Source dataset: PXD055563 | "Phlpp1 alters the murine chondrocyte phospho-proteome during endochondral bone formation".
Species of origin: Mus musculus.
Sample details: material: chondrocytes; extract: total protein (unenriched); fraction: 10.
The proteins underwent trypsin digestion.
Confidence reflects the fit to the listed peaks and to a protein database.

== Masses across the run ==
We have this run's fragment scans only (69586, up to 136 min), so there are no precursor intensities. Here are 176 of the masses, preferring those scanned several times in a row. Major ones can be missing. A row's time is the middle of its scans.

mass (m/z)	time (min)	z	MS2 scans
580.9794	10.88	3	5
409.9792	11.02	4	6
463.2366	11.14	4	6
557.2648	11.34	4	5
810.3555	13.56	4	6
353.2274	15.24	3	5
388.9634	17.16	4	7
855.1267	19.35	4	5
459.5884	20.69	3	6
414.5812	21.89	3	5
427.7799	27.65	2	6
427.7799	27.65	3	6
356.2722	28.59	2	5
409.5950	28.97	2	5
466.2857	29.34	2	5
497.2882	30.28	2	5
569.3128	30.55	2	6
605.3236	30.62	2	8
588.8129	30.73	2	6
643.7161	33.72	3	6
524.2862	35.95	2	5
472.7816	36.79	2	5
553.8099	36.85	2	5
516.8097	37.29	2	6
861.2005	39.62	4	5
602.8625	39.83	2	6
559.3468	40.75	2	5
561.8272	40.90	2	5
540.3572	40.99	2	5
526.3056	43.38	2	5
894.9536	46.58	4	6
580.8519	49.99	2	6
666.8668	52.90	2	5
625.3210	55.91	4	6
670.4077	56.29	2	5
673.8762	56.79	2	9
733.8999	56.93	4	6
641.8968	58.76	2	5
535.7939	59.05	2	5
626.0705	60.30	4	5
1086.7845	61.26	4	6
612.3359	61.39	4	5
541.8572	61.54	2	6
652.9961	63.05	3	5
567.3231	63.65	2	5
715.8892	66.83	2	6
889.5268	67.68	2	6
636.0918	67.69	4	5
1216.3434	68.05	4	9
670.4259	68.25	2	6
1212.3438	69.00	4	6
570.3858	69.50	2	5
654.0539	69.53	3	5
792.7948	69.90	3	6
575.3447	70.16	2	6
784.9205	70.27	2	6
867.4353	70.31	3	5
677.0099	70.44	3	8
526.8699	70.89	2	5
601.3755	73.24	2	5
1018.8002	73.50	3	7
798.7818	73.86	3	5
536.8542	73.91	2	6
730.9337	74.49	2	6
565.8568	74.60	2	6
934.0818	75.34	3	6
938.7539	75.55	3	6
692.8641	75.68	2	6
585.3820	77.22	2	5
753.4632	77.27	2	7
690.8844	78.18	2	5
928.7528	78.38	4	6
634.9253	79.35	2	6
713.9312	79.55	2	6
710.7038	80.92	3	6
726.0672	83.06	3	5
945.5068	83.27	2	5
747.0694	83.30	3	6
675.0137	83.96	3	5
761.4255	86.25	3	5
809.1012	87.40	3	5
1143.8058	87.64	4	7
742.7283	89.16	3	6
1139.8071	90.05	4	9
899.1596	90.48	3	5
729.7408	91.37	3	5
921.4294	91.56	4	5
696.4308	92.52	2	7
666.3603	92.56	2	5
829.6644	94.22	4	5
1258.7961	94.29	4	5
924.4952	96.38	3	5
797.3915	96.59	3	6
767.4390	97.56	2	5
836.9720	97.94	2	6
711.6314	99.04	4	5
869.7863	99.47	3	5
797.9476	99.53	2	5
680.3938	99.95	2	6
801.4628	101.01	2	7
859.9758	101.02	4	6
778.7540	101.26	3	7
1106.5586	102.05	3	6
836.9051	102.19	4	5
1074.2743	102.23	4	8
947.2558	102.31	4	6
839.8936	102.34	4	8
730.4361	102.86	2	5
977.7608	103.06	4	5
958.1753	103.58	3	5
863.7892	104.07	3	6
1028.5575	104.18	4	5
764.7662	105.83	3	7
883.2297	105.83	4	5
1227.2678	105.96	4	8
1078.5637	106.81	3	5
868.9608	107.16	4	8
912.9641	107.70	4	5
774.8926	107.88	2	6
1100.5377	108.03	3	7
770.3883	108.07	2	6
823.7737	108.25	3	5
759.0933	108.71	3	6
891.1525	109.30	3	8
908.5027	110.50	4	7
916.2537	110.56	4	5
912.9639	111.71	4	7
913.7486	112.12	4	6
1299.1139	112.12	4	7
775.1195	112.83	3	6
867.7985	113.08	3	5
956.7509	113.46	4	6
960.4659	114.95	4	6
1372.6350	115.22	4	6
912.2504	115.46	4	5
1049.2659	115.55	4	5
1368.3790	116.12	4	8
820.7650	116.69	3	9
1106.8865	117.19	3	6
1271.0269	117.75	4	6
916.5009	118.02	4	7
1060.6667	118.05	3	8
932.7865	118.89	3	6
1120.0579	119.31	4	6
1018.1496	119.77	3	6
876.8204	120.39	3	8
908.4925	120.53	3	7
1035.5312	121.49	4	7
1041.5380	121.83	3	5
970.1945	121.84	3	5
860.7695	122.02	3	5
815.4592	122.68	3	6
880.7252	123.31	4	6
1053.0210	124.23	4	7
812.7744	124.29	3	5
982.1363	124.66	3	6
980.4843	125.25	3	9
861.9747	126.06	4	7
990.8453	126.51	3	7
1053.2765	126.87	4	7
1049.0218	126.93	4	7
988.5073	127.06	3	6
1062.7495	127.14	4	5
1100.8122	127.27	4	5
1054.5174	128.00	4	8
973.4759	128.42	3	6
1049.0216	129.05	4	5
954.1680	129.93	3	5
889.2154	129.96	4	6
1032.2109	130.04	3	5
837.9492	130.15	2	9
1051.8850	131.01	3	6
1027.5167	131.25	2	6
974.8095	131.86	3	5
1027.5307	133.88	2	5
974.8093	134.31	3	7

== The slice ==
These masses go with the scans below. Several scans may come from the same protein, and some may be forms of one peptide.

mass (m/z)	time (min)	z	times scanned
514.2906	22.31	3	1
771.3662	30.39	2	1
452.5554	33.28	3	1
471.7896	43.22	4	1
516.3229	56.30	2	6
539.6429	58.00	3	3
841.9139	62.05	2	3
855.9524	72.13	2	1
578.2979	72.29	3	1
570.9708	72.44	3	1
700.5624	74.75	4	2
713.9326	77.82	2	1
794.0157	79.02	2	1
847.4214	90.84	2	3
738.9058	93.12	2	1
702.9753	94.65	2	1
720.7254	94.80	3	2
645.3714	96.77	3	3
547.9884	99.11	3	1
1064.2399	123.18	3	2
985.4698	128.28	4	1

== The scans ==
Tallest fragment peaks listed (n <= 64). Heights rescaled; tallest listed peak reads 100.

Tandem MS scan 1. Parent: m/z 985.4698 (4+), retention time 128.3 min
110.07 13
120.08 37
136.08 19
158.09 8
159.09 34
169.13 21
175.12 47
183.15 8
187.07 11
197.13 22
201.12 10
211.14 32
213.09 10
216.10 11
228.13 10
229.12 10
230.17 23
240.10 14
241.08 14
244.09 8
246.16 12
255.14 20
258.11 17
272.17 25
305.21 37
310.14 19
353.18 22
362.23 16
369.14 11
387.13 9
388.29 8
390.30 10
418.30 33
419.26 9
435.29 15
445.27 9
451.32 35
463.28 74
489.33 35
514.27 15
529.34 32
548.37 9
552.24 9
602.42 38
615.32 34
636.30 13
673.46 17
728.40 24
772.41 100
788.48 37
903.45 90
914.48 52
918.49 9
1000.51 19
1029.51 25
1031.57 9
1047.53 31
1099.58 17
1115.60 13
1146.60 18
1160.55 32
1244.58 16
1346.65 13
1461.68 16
Call: [TMTpro]-GTPPDMPVFTEQM[Oxidation]VQEEQIDSVMDWLTNQPR 0.99
Source protein: Nicalin (Ncln, D3YU17)
Fragment assignments:
F immonium 120.08
y1-NH3 158.09
W immonium 159.09
int(PV-CO) 169.13
y1 175.12
int(PV) 197.13
int(ID-CO) 201.12
int(PD) 213.09
int(TN) 216.10
int(VQ) 228.13
int(ID) 229.12
int(EQ-H2O) 240.10
y2-NH3 255.14
int(EQ) 258.11
y2 272.17
intact tag 305.21
int(PPD) 310.14
b1 362.23
a2 435.29
b2-H2O 445.27
b2 463.28
y4 514.27
y5 615.32
y6 728.40
b5 772.41
b6 903.45
y7 914.48
b7 1000.51
y8 1029.51
b8 1099.58
y9 1160.55
y11 1346.65
y12 1461.68
Another precursor seems to contribute: [TMTpro]-LALADAGDTVEDANFVEAMADAGILR [z=3] - b2 489.33, y5 529.34, b3 602.42, b4 673.46, b5 788.48, b8 1031.57

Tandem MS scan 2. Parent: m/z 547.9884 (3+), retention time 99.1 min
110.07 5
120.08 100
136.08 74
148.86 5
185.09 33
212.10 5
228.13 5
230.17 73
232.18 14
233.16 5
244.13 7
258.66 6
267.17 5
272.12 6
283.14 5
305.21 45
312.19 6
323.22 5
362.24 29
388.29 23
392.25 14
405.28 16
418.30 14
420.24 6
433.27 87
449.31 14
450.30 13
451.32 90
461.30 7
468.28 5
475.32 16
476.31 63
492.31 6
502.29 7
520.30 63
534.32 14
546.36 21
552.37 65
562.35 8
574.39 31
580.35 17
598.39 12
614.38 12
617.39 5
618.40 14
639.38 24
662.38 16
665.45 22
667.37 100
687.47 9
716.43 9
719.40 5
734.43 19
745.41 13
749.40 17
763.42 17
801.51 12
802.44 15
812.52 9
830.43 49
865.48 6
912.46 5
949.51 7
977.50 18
Call: [TMTpro]-SQFYFLTK[TMTpro] 0.99
Source protein: WD repeat-containing protein 75 (Wdr75, Q3U821)
Fragment assignments:
F immonium 120.08
Y immonium 136.08
intact tag 305.21
b1 392.25
y1 451.32
a2 492.31
b2-H2O 502.29
b2 520.30
y2 552.37
a3 639.38
y3 665.45
b3 667.37
a4 802.44
y4 812.52
b4 830.43
a5 949.51
b5 977.50

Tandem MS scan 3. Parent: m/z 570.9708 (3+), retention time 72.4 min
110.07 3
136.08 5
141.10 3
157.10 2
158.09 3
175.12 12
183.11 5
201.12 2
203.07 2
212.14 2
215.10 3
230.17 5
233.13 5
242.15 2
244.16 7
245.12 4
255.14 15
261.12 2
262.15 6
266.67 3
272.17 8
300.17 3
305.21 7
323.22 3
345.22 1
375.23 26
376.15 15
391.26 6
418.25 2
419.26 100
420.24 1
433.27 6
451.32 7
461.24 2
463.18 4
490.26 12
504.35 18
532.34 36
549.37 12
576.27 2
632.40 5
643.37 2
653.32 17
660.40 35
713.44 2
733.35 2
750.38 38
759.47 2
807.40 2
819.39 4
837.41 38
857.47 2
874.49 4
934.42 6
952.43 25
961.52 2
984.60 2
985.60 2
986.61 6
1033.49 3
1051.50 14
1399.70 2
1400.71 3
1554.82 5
Call: [TMTpro]-NIQVDSPYDISR 0.99
Source protein: Dolichyl-diphosphooligosaccharide--protein glycosyltransferase subunit 1 (Rpn1, Q91YQ5)
Fragment assignments:
Y immonium 136.08
y1-NH3 158.09
y1 175.12
int(IS-H2O) 183.11
int(IS) 201.12
int(DS) 203.07
int(VD) 215.10
int(PY-CO) 233.13
int(IQ) 242.15
y2-NH3 245.12
int(PY) 261.12
y2 262.15
intact tag 305.21
y3 375.23
int(PYD) 376.15
a1 391.26
b1 419.26
int(DSPY) 463.18
y4 490.26
a2 504.35
b2 532.34
int(PYDIS) 576.27
a3 632.40
b3-NH3 643.37
y5 653.32
b3 660.40
y6-NH3 733.35
y6 750.38
b4 759.47
y7-H2O 819.39
y7 837.41
b5-NH3 857.47
b5 874.49
y8-H2O 934.42
y8 952.43
b6 961.52
y9-H2O 1033.49
y9 1051.50

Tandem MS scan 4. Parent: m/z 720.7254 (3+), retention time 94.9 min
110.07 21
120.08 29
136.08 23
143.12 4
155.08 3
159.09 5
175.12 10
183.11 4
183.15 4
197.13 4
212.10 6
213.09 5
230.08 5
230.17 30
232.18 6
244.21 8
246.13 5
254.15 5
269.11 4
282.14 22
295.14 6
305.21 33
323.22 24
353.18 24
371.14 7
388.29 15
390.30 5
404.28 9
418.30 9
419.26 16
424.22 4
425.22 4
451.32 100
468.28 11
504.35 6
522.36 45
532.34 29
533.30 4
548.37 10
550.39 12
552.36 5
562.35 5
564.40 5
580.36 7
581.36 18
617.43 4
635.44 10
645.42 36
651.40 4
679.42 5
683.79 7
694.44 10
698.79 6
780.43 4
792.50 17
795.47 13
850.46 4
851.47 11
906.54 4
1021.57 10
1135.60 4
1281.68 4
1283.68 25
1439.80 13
Call: [TMTpro]-NLLFNDNTEC[Carbamidomethyl]LAK[TMTpro] 0.99
Source protein: Lactotransferrin (Ltf, P08071)
Fragment assignments:
F immonium 120.08
int(ND) 230.08
intact tag 305.21
b1 419.26
y1 451.32
a2 504.35
y2 522.36
b2 532.34
a3 617.43
y3 635.44
b3 645.42
b4 792.50
y4 795.47
b5 906.54
b6 1021.57
b7 1135.60

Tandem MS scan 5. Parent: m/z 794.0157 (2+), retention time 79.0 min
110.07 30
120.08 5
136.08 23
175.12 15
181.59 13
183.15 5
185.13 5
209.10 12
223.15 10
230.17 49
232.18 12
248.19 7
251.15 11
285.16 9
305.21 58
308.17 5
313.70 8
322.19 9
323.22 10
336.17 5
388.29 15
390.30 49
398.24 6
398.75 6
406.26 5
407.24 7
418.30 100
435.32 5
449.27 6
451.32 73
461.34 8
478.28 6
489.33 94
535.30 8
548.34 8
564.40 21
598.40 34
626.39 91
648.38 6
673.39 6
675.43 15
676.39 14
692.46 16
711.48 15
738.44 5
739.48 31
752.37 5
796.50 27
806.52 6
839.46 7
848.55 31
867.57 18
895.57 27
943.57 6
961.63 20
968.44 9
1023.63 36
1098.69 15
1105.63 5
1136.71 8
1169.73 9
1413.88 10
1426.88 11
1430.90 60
Call: [TMTpro]-LAHLGVQIK[TMTpro] 0.99
Source protein: Dolichyl-diphosphooligosaccharide--protein glycosyltransferase subunit 1 (Rpn1, Q91YQ5)
Fragment assignments:
H immonium 110.07
int(AH) 209.10
int(HL-CO) 223.15
int(HL) 251.15
int(GVQ) 285.16
intact tag 305.21
int(HLG) 308.17
int(AHL) 322.19
a1 390.30
int(LGVQ) 398.24
b5^2 398.75
int(HLGV) 407.24
b1 418.30
y1 451.32
a2 461.34
b2 489.33
y2 564.40
a3 598.40
b3 626.39
y3-NH3 675.43
y3 692.46
a4 711.48
b4 739.48
b5 796.50
y5 848.55
a6 867.57
b6 895.57
y6 961.63
b7 1023.63
y7 1098.69
b8 1136.71
y8 1169.73

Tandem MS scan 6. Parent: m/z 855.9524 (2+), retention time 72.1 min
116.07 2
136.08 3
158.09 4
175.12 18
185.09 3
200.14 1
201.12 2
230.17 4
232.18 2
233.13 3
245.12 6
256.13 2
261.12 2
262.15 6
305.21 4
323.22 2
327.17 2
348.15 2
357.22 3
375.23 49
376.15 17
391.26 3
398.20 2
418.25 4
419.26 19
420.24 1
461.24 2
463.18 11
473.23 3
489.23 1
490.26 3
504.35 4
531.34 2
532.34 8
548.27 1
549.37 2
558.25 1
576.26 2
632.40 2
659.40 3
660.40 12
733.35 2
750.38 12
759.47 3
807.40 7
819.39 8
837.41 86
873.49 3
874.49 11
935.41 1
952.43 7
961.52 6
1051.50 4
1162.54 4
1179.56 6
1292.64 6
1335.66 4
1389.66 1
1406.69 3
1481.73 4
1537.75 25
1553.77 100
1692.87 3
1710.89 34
The same neutral mass as scan 3, in a different charge state and at about the same time. Shared peaks include that scan's y1, y2, y3, y4, y6, y7, y8 and y9.
Call: [TMTpro]-NIQVDSPYDISR 0.99
Source protein: Dolichyl-diphosphooligosaccharide--protein glycosyltransferase subunit 1 (Rpn1, Q91YQ5)
Fragment assignments:
Y immonium 136.08
y1-NH3 158.09
y1 175.12
int(SP) 185.09
int(IS) 201.12
int(PY-CO) 233.13
y2-NH3 245.12
int(PY) 261.12
y2 262.15
intact tag 305.21
int(SPY) 348.15
y3-H2O 357.22
y3 375.23
int(PYD) 376.15
a1 391.26
b1 419.26
int(DSPY) 463.18
y4-NH3 473.23
int(PYDI) 489.23
y4 490.26
a2 504.35
b2 532.34
int(PYDIS) 576.26
a3 632.40
b3 660.40
y6-NH3 733.35
y6 750.38
b4 759.47
y7-H2O 819.39
y7 837.41
b5 874.49
y8-NH3 935.41
y8 952.43
b6 961.52
y9 1051.50
y10-NH3 1162.54
y10 1179.56
y11 1292.64
precursor 1710.89

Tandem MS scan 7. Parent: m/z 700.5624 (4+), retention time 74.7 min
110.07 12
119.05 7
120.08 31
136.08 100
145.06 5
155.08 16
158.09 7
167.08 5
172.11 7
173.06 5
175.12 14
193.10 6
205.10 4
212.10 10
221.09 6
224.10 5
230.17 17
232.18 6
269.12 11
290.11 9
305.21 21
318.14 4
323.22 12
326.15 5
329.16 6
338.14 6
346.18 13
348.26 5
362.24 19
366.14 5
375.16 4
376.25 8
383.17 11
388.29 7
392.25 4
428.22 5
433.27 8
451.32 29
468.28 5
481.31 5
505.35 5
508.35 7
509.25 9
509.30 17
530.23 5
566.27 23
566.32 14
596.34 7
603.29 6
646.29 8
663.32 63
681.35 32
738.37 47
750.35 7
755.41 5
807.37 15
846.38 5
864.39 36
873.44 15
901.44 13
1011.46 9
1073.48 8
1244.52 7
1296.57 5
Call: [TMTpro]-GFGDGYNGYGGGPGGGNFGGSPGYGGGR 0.90
Source protein: Heterogeneous nuclear ribonucleoproteins A2/B1 (Hnrnpa2b1, O88569)
Fragment assignments:
F immonium 120.08
Y immonium 136.08
int(GS) 145.06
int(GP) 155.08
y1-NH3 158.09
int(GD) 173.06
y1 175.12
int(GY-CO) 193.10
int(FG) 205.10
int(GGP) 212.10
int(GY) 221.09
int(GGGP) 269.12
intact tag 305.21
y4-NH3 329.16
y4 346.18
b1 362.24
int(PGYG) 375.16
int(PGGGN) 383.17
a2 481.31
y5 509.25
b2 509.30
int(PGGGNF) 530.23
y6 566.27
b3 566.32
y7-NH3 646.29
y7 663.32
b4 681.35
b5 738.37
y8 750.35
y9 807.37
y10-H2O 846.38
y10 864.39
a6 873.44
b6 901.44
y11 1011.46
y15 1296.57

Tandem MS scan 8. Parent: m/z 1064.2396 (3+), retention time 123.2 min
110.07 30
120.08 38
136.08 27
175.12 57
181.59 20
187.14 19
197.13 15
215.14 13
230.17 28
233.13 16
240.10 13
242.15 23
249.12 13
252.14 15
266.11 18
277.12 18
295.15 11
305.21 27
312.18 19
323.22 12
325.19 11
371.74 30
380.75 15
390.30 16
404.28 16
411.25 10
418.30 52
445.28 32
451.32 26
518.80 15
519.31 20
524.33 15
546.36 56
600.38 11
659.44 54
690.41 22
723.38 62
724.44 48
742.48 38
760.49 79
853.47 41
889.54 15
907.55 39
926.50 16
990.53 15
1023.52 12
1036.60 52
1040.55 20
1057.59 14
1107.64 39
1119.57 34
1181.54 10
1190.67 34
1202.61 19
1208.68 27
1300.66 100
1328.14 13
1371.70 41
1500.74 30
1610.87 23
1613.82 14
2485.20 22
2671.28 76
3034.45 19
Call: [TMTpro]-IQLTFEATLQQLEAPYNSDTVLVHR 0.99
Source protein: Lysine-specific histone demethylase 1A (Kdm1a, Q6ZQ88)
Fragment assignments:
H immonium 110.07
F immonium 120.08
Y immonium 136.08
y1 175.12
int(LT-CO) 187.14
int(LT-H2O) 197.13
int(LT) 215.14
int(QL) 242.15
int(TF) 249.12
int(FE) 277.12
y2-NH3 295.15
intact tag 305.21
y2 312.18
a1 390.30
y3 411.25
b1 418.30
y4 524.33
b2 546.36
b3 659.44
y6 724.44
b4-H2O 742.48
b4 760.49
b5-H2O 889.54
b5 907.55
y8 926.50
y9-NH3 1023.52
b6 1036.60
y9 1040.55
b7 1107.64
b8-H2O 1190.67
b8 1208.68
y11 1300.66
y12 1371.70
y13 1500.74
y14 1613.82

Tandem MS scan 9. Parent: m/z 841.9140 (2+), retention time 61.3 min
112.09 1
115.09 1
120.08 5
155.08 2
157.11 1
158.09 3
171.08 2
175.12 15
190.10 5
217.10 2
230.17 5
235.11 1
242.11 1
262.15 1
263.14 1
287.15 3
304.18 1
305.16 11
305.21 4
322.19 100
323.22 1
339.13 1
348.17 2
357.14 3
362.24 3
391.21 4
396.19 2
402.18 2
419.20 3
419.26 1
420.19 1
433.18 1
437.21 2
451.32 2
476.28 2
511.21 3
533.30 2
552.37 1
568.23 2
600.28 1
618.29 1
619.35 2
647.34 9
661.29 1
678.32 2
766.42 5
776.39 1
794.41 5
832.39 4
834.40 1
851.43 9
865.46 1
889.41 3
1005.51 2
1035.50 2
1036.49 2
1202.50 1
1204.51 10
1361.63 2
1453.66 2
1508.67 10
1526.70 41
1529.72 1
Call: [TMTpro]-GGGGNFGPGPGSN[Deamidated]FR 0.99
Source protein: Heterogeneous nuclear ribonucleoproteins A2/B1 (Hnrnpa2b1, O88569)
Fragment assignments:
R-NH3 immonium 112.09
F immonium 120.08
int(GP) 155.08
y1-H2O 157.11
y1-NH3 158.09
y1 175.12
int(PGS) 242.11
y2-H2O 304.18
y2-NH3 305.16
intact tag 305.21
y2 322.19
int(PGSN[Deamidated]) 357.14
b1 362.24
int(PGPGS) 396.19
y3-H2O 419.20
b2 419.26
y3-NH3 420.19
y3 437.21
b3 476.28
int(PGPGSN[Deamidated]) 511.21
b4 533.30
a5 619.35
b5 647.34
y14^2 661.29
y6 678.32
a6 766.42
b6 794.41
y8 832.39
b7-NH3 834.40
b7 851.43
y9 889.41
b9 1005.51
y10 1036.49
b13 1361.63

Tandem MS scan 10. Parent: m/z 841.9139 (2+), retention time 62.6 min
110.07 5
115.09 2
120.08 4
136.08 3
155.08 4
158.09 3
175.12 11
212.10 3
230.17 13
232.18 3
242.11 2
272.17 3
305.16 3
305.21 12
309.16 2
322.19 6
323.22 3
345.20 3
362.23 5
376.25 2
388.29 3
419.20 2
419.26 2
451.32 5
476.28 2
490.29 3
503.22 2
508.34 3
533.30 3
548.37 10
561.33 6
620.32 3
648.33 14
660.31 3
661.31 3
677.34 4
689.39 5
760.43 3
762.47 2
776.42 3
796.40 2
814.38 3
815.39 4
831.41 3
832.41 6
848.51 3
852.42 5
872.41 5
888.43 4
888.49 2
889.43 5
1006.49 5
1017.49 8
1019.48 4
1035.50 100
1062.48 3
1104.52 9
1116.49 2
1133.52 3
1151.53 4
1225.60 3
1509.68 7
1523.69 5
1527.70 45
The same precursor as scan 9. A modification may sit on another residue here, which would move the fragments between the two sites. Recurring here: scan 9's b1, b2, b3, b4, y1 and y2.
Call: [TMTpro]-GGGGN[Deamidated]FGPGPGSNFR 0.99
Source protein: Heterogeneous nuclear ribonucleoproteins A2/B1 (Hnrnpa2b1, O88569)
Fragment assignments:
F immonium 120.08
int(GP) 155.08
y1-NH3 158.09
y1 175.12
int(GPG) 212.10
int(PGS) 242.11
y2-NH3 305.16
intact tag 305.21
int(GPGP) 309.16
y2 322.19
b1 362.23
y3-NH3 419.20
b2 419.26
b3 476.28
int(PGSNF) 503.22
b4 533.30
b5 648.33
y6-NH3 660.31
y6 677.34
y8-NH3 814.38
y8 831.41
b7 852.42
y9 888.43
b9 1006.49
y10-H2O 1017.49
y10 1035.50

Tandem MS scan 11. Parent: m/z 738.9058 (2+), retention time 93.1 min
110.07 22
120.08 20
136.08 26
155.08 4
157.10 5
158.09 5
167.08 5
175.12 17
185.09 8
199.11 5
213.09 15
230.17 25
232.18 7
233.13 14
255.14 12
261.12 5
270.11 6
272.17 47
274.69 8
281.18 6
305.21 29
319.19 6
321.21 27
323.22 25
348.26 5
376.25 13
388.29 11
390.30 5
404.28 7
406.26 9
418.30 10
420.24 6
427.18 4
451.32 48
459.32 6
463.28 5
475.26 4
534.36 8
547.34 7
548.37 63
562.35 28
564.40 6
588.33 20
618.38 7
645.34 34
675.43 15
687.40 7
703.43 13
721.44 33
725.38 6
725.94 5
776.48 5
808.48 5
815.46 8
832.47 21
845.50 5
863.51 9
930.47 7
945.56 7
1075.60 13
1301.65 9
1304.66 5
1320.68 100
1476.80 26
Call: [TMTpro]-LEAVDLMEPR 0.99
Source protein: MBT domain-containing protein 1 (Mbtd1, Q6P5G3) (or a close relative)
Fragment assignments:
y1-NH3 158.09
y1 175.12
y2-NH3 255.14
y2 272.17
intact tag 305.21
a1 390.30
b1 418.30
b2 547.34
b3 618.38
y5 645.34
b5 832.47
y8 930.47
b6 945.56
precursor 1476.80

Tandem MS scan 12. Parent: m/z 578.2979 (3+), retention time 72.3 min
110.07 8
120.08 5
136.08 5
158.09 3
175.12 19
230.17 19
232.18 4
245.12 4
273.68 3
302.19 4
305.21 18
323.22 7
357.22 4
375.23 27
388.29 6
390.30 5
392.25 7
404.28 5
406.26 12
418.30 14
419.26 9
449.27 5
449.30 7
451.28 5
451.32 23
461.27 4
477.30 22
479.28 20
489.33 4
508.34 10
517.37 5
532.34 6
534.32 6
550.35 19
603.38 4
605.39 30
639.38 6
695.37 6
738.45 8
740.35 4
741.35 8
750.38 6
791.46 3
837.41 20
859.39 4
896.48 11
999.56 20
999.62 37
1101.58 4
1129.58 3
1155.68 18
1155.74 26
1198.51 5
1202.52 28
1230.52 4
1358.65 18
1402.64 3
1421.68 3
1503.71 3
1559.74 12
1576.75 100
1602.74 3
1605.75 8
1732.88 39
Against scan 3, the neutral mass is about 21.98 Da heavier. The peaks in common include that scan's b1, b2, y1, y3, y6 and y7. Moved by the same mass: that scan's b5 to 896.48.
Call: [TMTpro]-NIQVDSPYDISR with a sodium ion in place of a proton (+21.982 Da); the site is not settled 0.90
Source protein: Dolichyl-diphosphooligosaccharide--protein glycosyltransferase subunit 1 (Rpn1, Q91YQ5)
Fragment assignments:
Y immonium 136.08
y1-NH3 158.09
y1 175.12
y2-NH3 245.12
intact tag 305.21
y3-H2O 357.22
y3 375.23
b1 419.26
b2 532.34
y6 750.38
y7 837.41
b5 896.48
b9 1358.65
precursor 1732.88

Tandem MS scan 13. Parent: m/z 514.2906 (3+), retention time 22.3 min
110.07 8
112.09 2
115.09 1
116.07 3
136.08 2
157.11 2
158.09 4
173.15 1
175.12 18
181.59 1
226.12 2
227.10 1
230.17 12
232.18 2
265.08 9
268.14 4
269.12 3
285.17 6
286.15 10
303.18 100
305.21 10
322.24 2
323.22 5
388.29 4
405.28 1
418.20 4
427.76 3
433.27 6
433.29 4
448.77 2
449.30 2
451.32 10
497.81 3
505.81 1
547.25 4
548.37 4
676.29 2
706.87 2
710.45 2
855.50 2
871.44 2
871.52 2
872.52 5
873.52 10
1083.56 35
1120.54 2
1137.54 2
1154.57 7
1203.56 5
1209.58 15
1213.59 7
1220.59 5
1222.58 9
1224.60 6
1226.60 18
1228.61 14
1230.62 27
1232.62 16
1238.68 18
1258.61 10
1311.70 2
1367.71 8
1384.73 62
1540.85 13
Call: [TMTpro]-QK[TMTpro]EEDQR 0.99
Source protein: Cdc42-interacting protein 4 (Trip10, Q8CJ53)
Fragment assignments:
R-NH3 immonium 112.09
y1-H2O 157.11
y1-NH3 158.09
y1 175.12
y2-H2O 285.17
y2-NH3 286.15
y2 303.18
intact tag 305.21
a1 405.28
y3 418.20
b1 433.27
b2^2 433.29
b3^2 497.81
y4 547.25
y5 676.29
b5 1238.68
precursor 1540.85

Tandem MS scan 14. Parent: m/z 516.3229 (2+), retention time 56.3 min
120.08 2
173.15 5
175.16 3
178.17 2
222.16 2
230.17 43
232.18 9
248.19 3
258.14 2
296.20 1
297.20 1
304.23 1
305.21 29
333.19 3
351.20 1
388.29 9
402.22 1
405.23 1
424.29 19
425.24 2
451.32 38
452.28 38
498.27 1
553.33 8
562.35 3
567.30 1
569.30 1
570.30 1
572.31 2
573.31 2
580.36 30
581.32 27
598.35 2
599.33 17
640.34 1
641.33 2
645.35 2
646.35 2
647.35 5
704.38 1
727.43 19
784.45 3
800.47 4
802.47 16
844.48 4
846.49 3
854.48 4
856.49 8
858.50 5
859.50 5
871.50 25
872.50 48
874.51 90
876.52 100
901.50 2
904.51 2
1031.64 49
Call: unknown

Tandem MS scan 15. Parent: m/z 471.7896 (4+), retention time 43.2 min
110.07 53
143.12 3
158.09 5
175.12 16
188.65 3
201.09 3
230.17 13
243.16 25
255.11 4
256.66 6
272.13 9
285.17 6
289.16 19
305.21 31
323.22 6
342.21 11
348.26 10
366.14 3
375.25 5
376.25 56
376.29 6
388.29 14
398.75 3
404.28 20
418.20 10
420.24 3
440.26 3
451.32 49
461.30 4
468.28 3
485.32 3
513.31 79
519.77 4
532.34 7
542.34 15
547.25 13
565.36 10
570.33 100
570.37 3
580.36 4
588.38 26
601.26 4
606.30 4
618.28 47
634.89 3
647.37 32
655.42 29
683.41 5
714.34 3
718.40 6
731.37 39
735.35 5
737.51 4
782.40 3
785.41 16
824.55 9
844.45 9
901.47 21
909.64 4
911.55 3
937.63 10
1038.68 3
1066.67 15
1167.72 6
Call: [TMTpro]-K[TMTpro]SLETEHK[TMTpro] 0.99
Source protein: Dolichyl-diphosphooligosaccharide--protein glycosyltransferase subunit 1 (Rpn1, Q91YQ5)
Fragment assignments:
H immonium 110.07
intact tag 305.21
y1 451.32
y2-H2O 570.37
y2 588.38
b1 737.51
b2 824.55
a3 909.64
b3 937.63
a4 1038.68
b4 1066.67
b5 1167.72
Another precursor seems to contribute: [TMTpro]-AHGLLAEENR [z=3] - y1 175.12, y2 289.16, y3 418.20, b2 513.31, y4 547.25, b3 570.33, y5 618.28, b4 683.41, y6 731.37, y7 844.45, y8 901.47

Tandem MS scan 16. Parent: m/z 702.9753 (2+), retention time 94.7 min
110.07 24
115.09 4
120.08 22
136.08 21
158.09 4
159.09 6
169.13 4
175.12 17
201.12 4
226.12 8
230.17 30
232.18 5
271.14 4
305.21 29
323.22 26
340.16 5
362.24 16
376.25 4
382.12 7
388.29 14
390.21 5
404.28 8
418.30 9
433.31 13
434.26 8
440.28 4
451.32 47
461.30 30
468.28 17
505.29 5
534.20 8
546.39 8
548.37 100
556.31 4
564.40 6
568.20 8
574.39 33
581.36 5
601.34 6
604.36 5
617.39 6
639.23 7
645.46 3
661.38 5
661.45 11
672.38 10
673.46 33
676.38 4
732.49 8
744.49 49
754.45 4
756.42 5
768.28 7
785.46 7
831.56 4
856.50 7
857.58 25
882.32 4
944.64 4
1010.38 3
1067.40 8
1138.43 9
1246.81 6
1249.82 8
Call: [TMTpro]-GVLVALPK[TMTpro] 0.99
Source protein: E3 ubiquitin-protein ligase RNF10 (Rnf10, Q3UIW5)
Fragment assignments:
intact tag 305.21
b1 362.24
a2 433.31
y1 451.32
b2 461.30
a3 546.39
y2 548.37
b3 574.39
a4 645.46
y3 661.45
b4 673.46
y4 732.49
b5 744.49
y5 831.56
b6 857.58
y6 944.64

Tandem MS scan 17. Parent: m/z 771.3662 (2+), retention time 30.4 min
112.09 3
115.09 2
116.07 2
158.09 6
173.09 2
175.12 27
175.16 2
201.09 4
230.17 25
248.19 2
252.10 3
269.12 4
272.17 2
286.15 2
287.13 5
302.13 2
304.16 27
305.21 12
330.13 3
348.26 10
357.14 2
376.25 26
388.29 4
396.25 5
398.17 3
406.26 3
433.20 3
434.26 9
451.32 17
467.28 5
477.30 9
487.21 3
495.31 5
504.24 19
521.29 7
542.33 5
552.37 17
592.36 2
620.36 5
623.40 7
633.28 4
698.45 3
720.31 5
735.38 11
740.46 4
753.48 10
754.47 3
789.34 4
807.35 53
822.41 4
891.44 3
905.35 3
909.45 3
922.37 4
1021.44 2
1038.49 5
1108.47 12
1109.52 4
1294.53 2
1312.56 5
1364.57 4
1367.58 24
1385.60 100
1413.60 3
Call: [TMTpro]-ESVDSSEAEER 0.99
Source protein: RIKEN cDNA 5031439G07 gene (5031439G07Rik, B1APX2)
Fragment assignments:
R-NH3 immonium 112.09
y1-NH3 158.09
int(EA-CO) 173.09
y1 175.12
int(EA) 201.09
y2-H2O 286.15
y2-NH3 287.13
int(SVD) 302.13
y2 304.16
intact tag 305.21
int(EAE) 330.13
a1 406.26
y3 433.20
b1 434.26
y4-NH3 487.21
y4 504.24
b2 521.29
a3 592.36
b3 620.36
y5 633.28
y6 720.31
b4 735.38
y7-H2O 789.34
y7 807.35
b5 822.41
b6-H2O 891.44
y8-NH3 905.35
b6 909.45
y8 922.37
y9 1021.44
b7 1038.49
y10 1108.47
b8 1109.52

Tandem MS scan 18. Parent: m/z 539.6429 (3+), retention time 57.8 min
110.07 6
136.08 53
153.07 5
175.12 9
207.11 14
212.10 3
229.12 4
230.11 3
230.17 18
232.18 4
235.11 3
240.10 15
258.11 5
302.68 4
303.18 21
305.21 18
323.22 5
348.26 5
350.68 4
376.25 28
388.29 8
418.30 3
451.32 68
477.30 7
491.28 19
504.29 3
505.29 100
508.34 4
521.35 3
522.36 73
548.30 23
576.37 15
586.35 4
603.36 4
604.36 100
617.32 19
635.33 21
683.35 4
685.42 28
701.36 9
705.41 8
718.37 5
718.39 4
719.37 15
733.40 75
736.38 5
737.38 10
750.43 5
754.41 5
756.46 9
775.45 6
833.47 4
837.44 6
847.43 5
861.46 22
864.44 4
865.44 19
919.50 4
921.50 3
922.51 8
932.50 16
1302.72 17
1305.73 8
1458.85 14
Call: [TMTpro]-AEVEQAYAK[TMTpro] 0.99
Source protein: Cdc42-interacting protein 4 (Trip10, Q8CJ53)
Fragment assignments:
Y immonium 136.08
int(AY-CO) 207.11
int(EV) 229.12
int(EQ-CO) 230.11
int(AY) 235.11
int(EQ-H2O) 240.10
int(EQ) 258.11
intact tag 305.21
a1 348.26
b1 376.25
y1 451.32
a2 477.30
b2 505.29
y2 522.36
y7-NH3^2 548.30
a3 576.37
b3-H2O 586.35
b3 604.36
y3 685.42
a4 705.41
b4 733.40
y4 756.46
a5 833.47
b5 861.46
b6 932.50

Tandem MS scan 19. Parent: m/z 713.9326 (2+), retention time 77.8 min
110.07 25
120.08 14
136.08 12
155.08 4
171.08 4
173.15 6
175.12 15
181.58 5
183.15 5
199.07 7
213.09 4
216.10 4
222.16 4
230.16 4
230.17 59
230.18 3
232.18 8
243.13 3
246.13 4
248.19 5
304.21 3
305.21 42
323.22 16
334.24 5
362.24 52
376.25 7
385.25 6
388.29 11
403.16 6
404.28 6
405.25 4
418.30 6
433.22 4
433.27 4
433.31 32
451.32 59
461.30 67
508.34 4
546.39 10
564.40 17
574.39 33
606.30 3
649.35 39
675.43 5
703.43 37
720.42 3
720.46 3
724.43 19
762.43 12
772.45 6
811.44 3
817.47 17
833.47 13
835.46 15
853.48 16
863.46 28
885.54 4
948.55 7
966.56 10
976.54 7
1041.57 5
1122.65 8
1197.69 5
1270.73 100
Call: [TMTpro]-GVIEC[Carbamidomethyl]LK[TMTpro] 0.99
Source protein: Isocitrate dehydrogenase [NAD] subunit, mitochondrial (Idh3b, Q91VA7)
Fragment assignments:
int(IE) 243.13
intact tag 305.21
a1 334.24
b1 362.24
int(IEC[Carbamidomethyl]) 403.16
a2 433.31
y1 451.32
b2 461.30
a3 546.39
y2 564.40
b3 574.39
a4 675.43
b4 703.43
y3 724.43
y4-H2O 835.46
y4 853.48
b5 863.46
y5-H2O 948.55
y5 966.56
b6 976.54

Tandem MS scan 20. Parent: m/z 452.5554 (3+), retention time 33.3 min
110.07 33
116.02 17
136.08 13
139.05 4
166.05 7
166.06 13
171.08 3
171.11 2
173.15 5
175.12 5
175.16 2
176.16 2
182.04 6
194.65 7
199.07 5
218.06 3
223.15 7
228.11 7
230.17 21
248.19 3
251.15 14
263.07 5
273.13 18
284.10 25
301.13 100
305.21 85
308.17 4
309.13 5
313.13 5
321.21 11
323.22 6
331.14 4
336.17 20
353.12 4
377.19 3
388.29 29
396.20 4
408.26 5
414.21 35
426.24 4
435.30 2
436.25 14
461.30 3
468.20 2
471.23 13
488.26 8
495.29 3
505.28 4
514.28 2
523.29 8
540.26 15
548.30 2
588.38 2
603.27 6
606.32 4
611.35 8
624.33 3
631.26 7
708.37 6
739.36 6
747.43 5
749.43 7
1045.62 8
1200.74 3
Call: YHLGC[Carbamidomethyl]NC[Carbamidomethyl]K[TMTpro] 0.98
Source protein: Metalloproteinase inhibitor 3 (Timp3, P39876)
Fragment assignments:
H immonium 110.07
Y immonium 136.08
a2 273.13
b2 301.13
intact tag 305.21
int(HLG) 308.17
int(LGC[Carbamidomethyl]) 331.14
b3-H2O 396.20
b3 414.21
int(HLGC[Carbamidomethyl]) 468.20
b4 471.23
a5 603.27
y2 611.35
b5 631.26
y3-NH3 708.37

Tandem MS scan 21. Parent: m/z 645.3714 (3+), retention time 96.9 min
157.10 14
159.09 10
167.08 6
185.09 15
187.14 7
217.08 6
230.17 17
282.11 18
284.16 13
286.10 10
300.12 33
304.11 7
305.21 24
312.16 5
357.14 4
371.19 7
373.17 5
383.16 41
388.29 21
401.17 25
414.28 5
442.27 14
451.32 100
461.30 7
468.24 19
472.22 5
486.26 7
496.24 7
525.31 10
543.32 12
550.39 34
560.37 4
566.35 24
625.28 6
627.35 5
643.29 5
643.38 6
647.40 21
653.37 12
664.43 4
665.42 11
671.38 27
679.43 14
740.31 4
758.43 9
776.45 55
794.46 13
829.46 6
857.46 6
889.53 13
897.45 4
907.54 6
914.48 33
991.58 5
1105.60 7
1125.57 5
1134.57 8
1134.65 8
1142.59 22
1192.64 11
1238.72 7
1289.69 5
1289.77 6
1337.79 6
Call: [TMTpro]-HTQWGLDLLDK[TMTpro] 0.99
Source protein: Cdc42-interacting protein 4 (Trip10, Q8CJ53)
Fragment assignments:
W immonium 159.09
intact tag 305.21
a1 414.28
b1 442.27
y1 451.32
int(WGLD) 472.22
b2-H2O 525.31
b2 543.32
y2 566.35
a3 643.38
b3-H2O 653.37
b3 671.38
y3 679.43
a4 829.46
b4 857.46
y5-H2O 889.53
b5-NH3 897.45
y5 907.54
b5 914.48
b7-NH3 1125.57
b7 1142.59

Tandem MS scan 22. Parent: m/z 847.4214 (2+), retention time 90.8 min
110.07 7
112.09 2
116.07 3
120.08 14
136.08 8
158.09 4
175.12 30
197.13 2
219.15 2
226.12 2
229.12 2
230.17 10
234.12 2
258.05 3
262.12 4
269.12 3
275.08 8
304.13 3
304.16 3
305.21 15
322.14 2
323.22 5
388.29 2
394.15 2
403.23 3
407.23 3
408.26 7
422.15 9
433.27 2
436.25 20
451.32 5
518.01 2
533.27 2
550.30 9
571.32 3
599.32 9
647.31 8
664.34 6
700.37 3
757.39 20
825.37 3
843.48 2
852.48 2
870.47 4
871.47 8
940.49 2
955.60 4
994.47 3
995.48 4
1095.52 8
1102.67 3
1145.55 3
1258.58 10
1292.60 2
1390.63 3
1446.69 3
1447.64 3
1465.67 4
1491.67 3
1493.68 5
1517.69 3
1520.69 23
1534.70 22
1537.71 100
Call: [TMTpro]-MYTGLC[Carbamidomethyl]NFVER 0.99
Source protein: Metalloproteinase inhibitor 3 (Timp3, P39876)
Fragment assignments:
R-NH3 immonium 112.09
F immonium 120.08
Y immonium 136.08
y1-NH3 158.09
y1 175.12
int(YTG-H2O) 304.13
y2 304.16
intact tag 305.21
int(YTG) 322.14
y3 403.23
a1 408.26
int(C[Carbamidomethyl]NF) 422.15
b1 436.25
y4-NH3 533.27
y4 550.30
a2 571.32
b2 599.32
y5-NH3 647.31
y5 664.34
b3 700.37
b4 757.39
b5 870.47
y8 994.47
y8 isotope 995.48
y9 1095.52
y10 1258.58

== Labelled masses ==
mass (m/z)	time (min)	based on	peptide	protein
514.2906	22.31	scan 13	[TMTpro]-QK[TMTpro]EEDQR	Trip10
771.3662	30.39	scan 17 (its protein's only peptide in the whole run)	[TMTpro]-ESVDSSEAEER	RIKEN cDNA 5031439G07 gene (B1APX2) (rests on one peptide)
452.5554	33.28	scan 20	YHLGC[Carbamidomethyl]NC[Carbamidomethyl]K[TMTpro]	Timp3
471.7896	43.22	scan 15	[TMTpro]-K[TMTpro]SLETEHK[TMTpro]	Rpn1
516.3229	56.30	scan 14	unknown	-
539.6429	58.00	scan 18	[TMTpro]-AEVEQAYAK[TMTpro]	Trip10
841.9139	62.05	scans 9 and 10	[TMTpro]-GGGGNFGPGPGSN[Deamidated]FR	Hnrnpa2b1
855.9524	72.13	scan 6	[TMTpro]-NIQVDSPYDISR	Rpn1
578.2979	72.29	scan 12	[TMTpro]-NIQVDSPYDISR with a sodium ion in place of a proton (+21.982 Da); the site is not settled	Rpn1
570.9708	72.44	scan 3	[TMTpro]-NIQVDSPYDISR	Rpn1
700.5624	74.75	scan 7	[TMTpro]-GFGDGYNGYGGGPGGGNFGGSPGYGGGR	Hnrnpa2b1
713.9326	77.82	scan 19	[TMTpro]-GVIEC[Carbamidomethyl]LK[TMTpro]	Idh3b
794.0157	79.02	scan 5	[TMTpro]-LAHLGVQIK[TMTpro]	Rpn1
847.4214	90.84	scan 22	[TMTpro]-MYTGLC[Carbamidomethyl]NFVER	Timp3
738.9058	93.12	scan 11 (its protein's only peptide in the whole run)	[TMTpro]-LEAVDLMEPR	Mbtd1 (or a close relative) (rests on one peptide)
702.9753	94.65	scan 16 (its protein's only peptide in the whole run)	[TMTpro]-GVLVALPK[TMTpro]	Rnf10 (rests on one peptide)
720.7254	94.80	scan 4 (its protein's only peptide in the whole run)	[TMTpro]-NLLFNDNTEC[Carbamidomethyl]LAK[TMTpro]	Ltf (rests on one peptide)
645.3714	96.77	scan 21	[TMTpro]-HTQWGLDLLDK[TMTpro]	Trip10
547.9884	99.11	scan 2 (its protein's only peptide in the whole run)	[TMTpro]-SQFYFLTK[TMTpro]	Wdr75 (rests on one peptide)
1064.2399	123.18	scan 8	[TMTpro]-IQLTFEATLQQLEAPYNSDTVLVHR	Kdm1a
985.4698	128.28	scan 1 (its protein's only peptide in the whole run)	[TMTpro]-GTPPDMPVFTEQM[Oxidation]VQEEQIDSVMDWLTNQPR	Ncln (rests on one peptide)

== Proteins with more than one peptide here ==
- Scans 3, 5, 6, 12 and 15: 3 peptides of Dolichyl-diphosphooligosaccharide--protein glycosyltransferase subunit 1 (Rpn1, Q91YQ5). These scans cover residues 82-90, 381-392 and 518-525 of its 608 residues.
- Scans 7, 9 and 10: 2 peptides of Heterogeneous nuclear ribonucleoproteins A2/B1 (Hnrnpa2b1, O88569). These scans cover residues 214-228 and 239-266 of its 353 residues.
- Scans 13, 18 and 21: 3 peptides of Cdc42-interacting protein 4 (Trip10, Q8CJ53). These scans cover residues 17-27, 36-44 and 415-421 of its 603 residues.
- Scans 20 and 22: 2 peptides of Metalloproteinase inhibitor 3 (Timp3, P39876). These scans cover residues 113-123 and 139-146 of its 211 residues.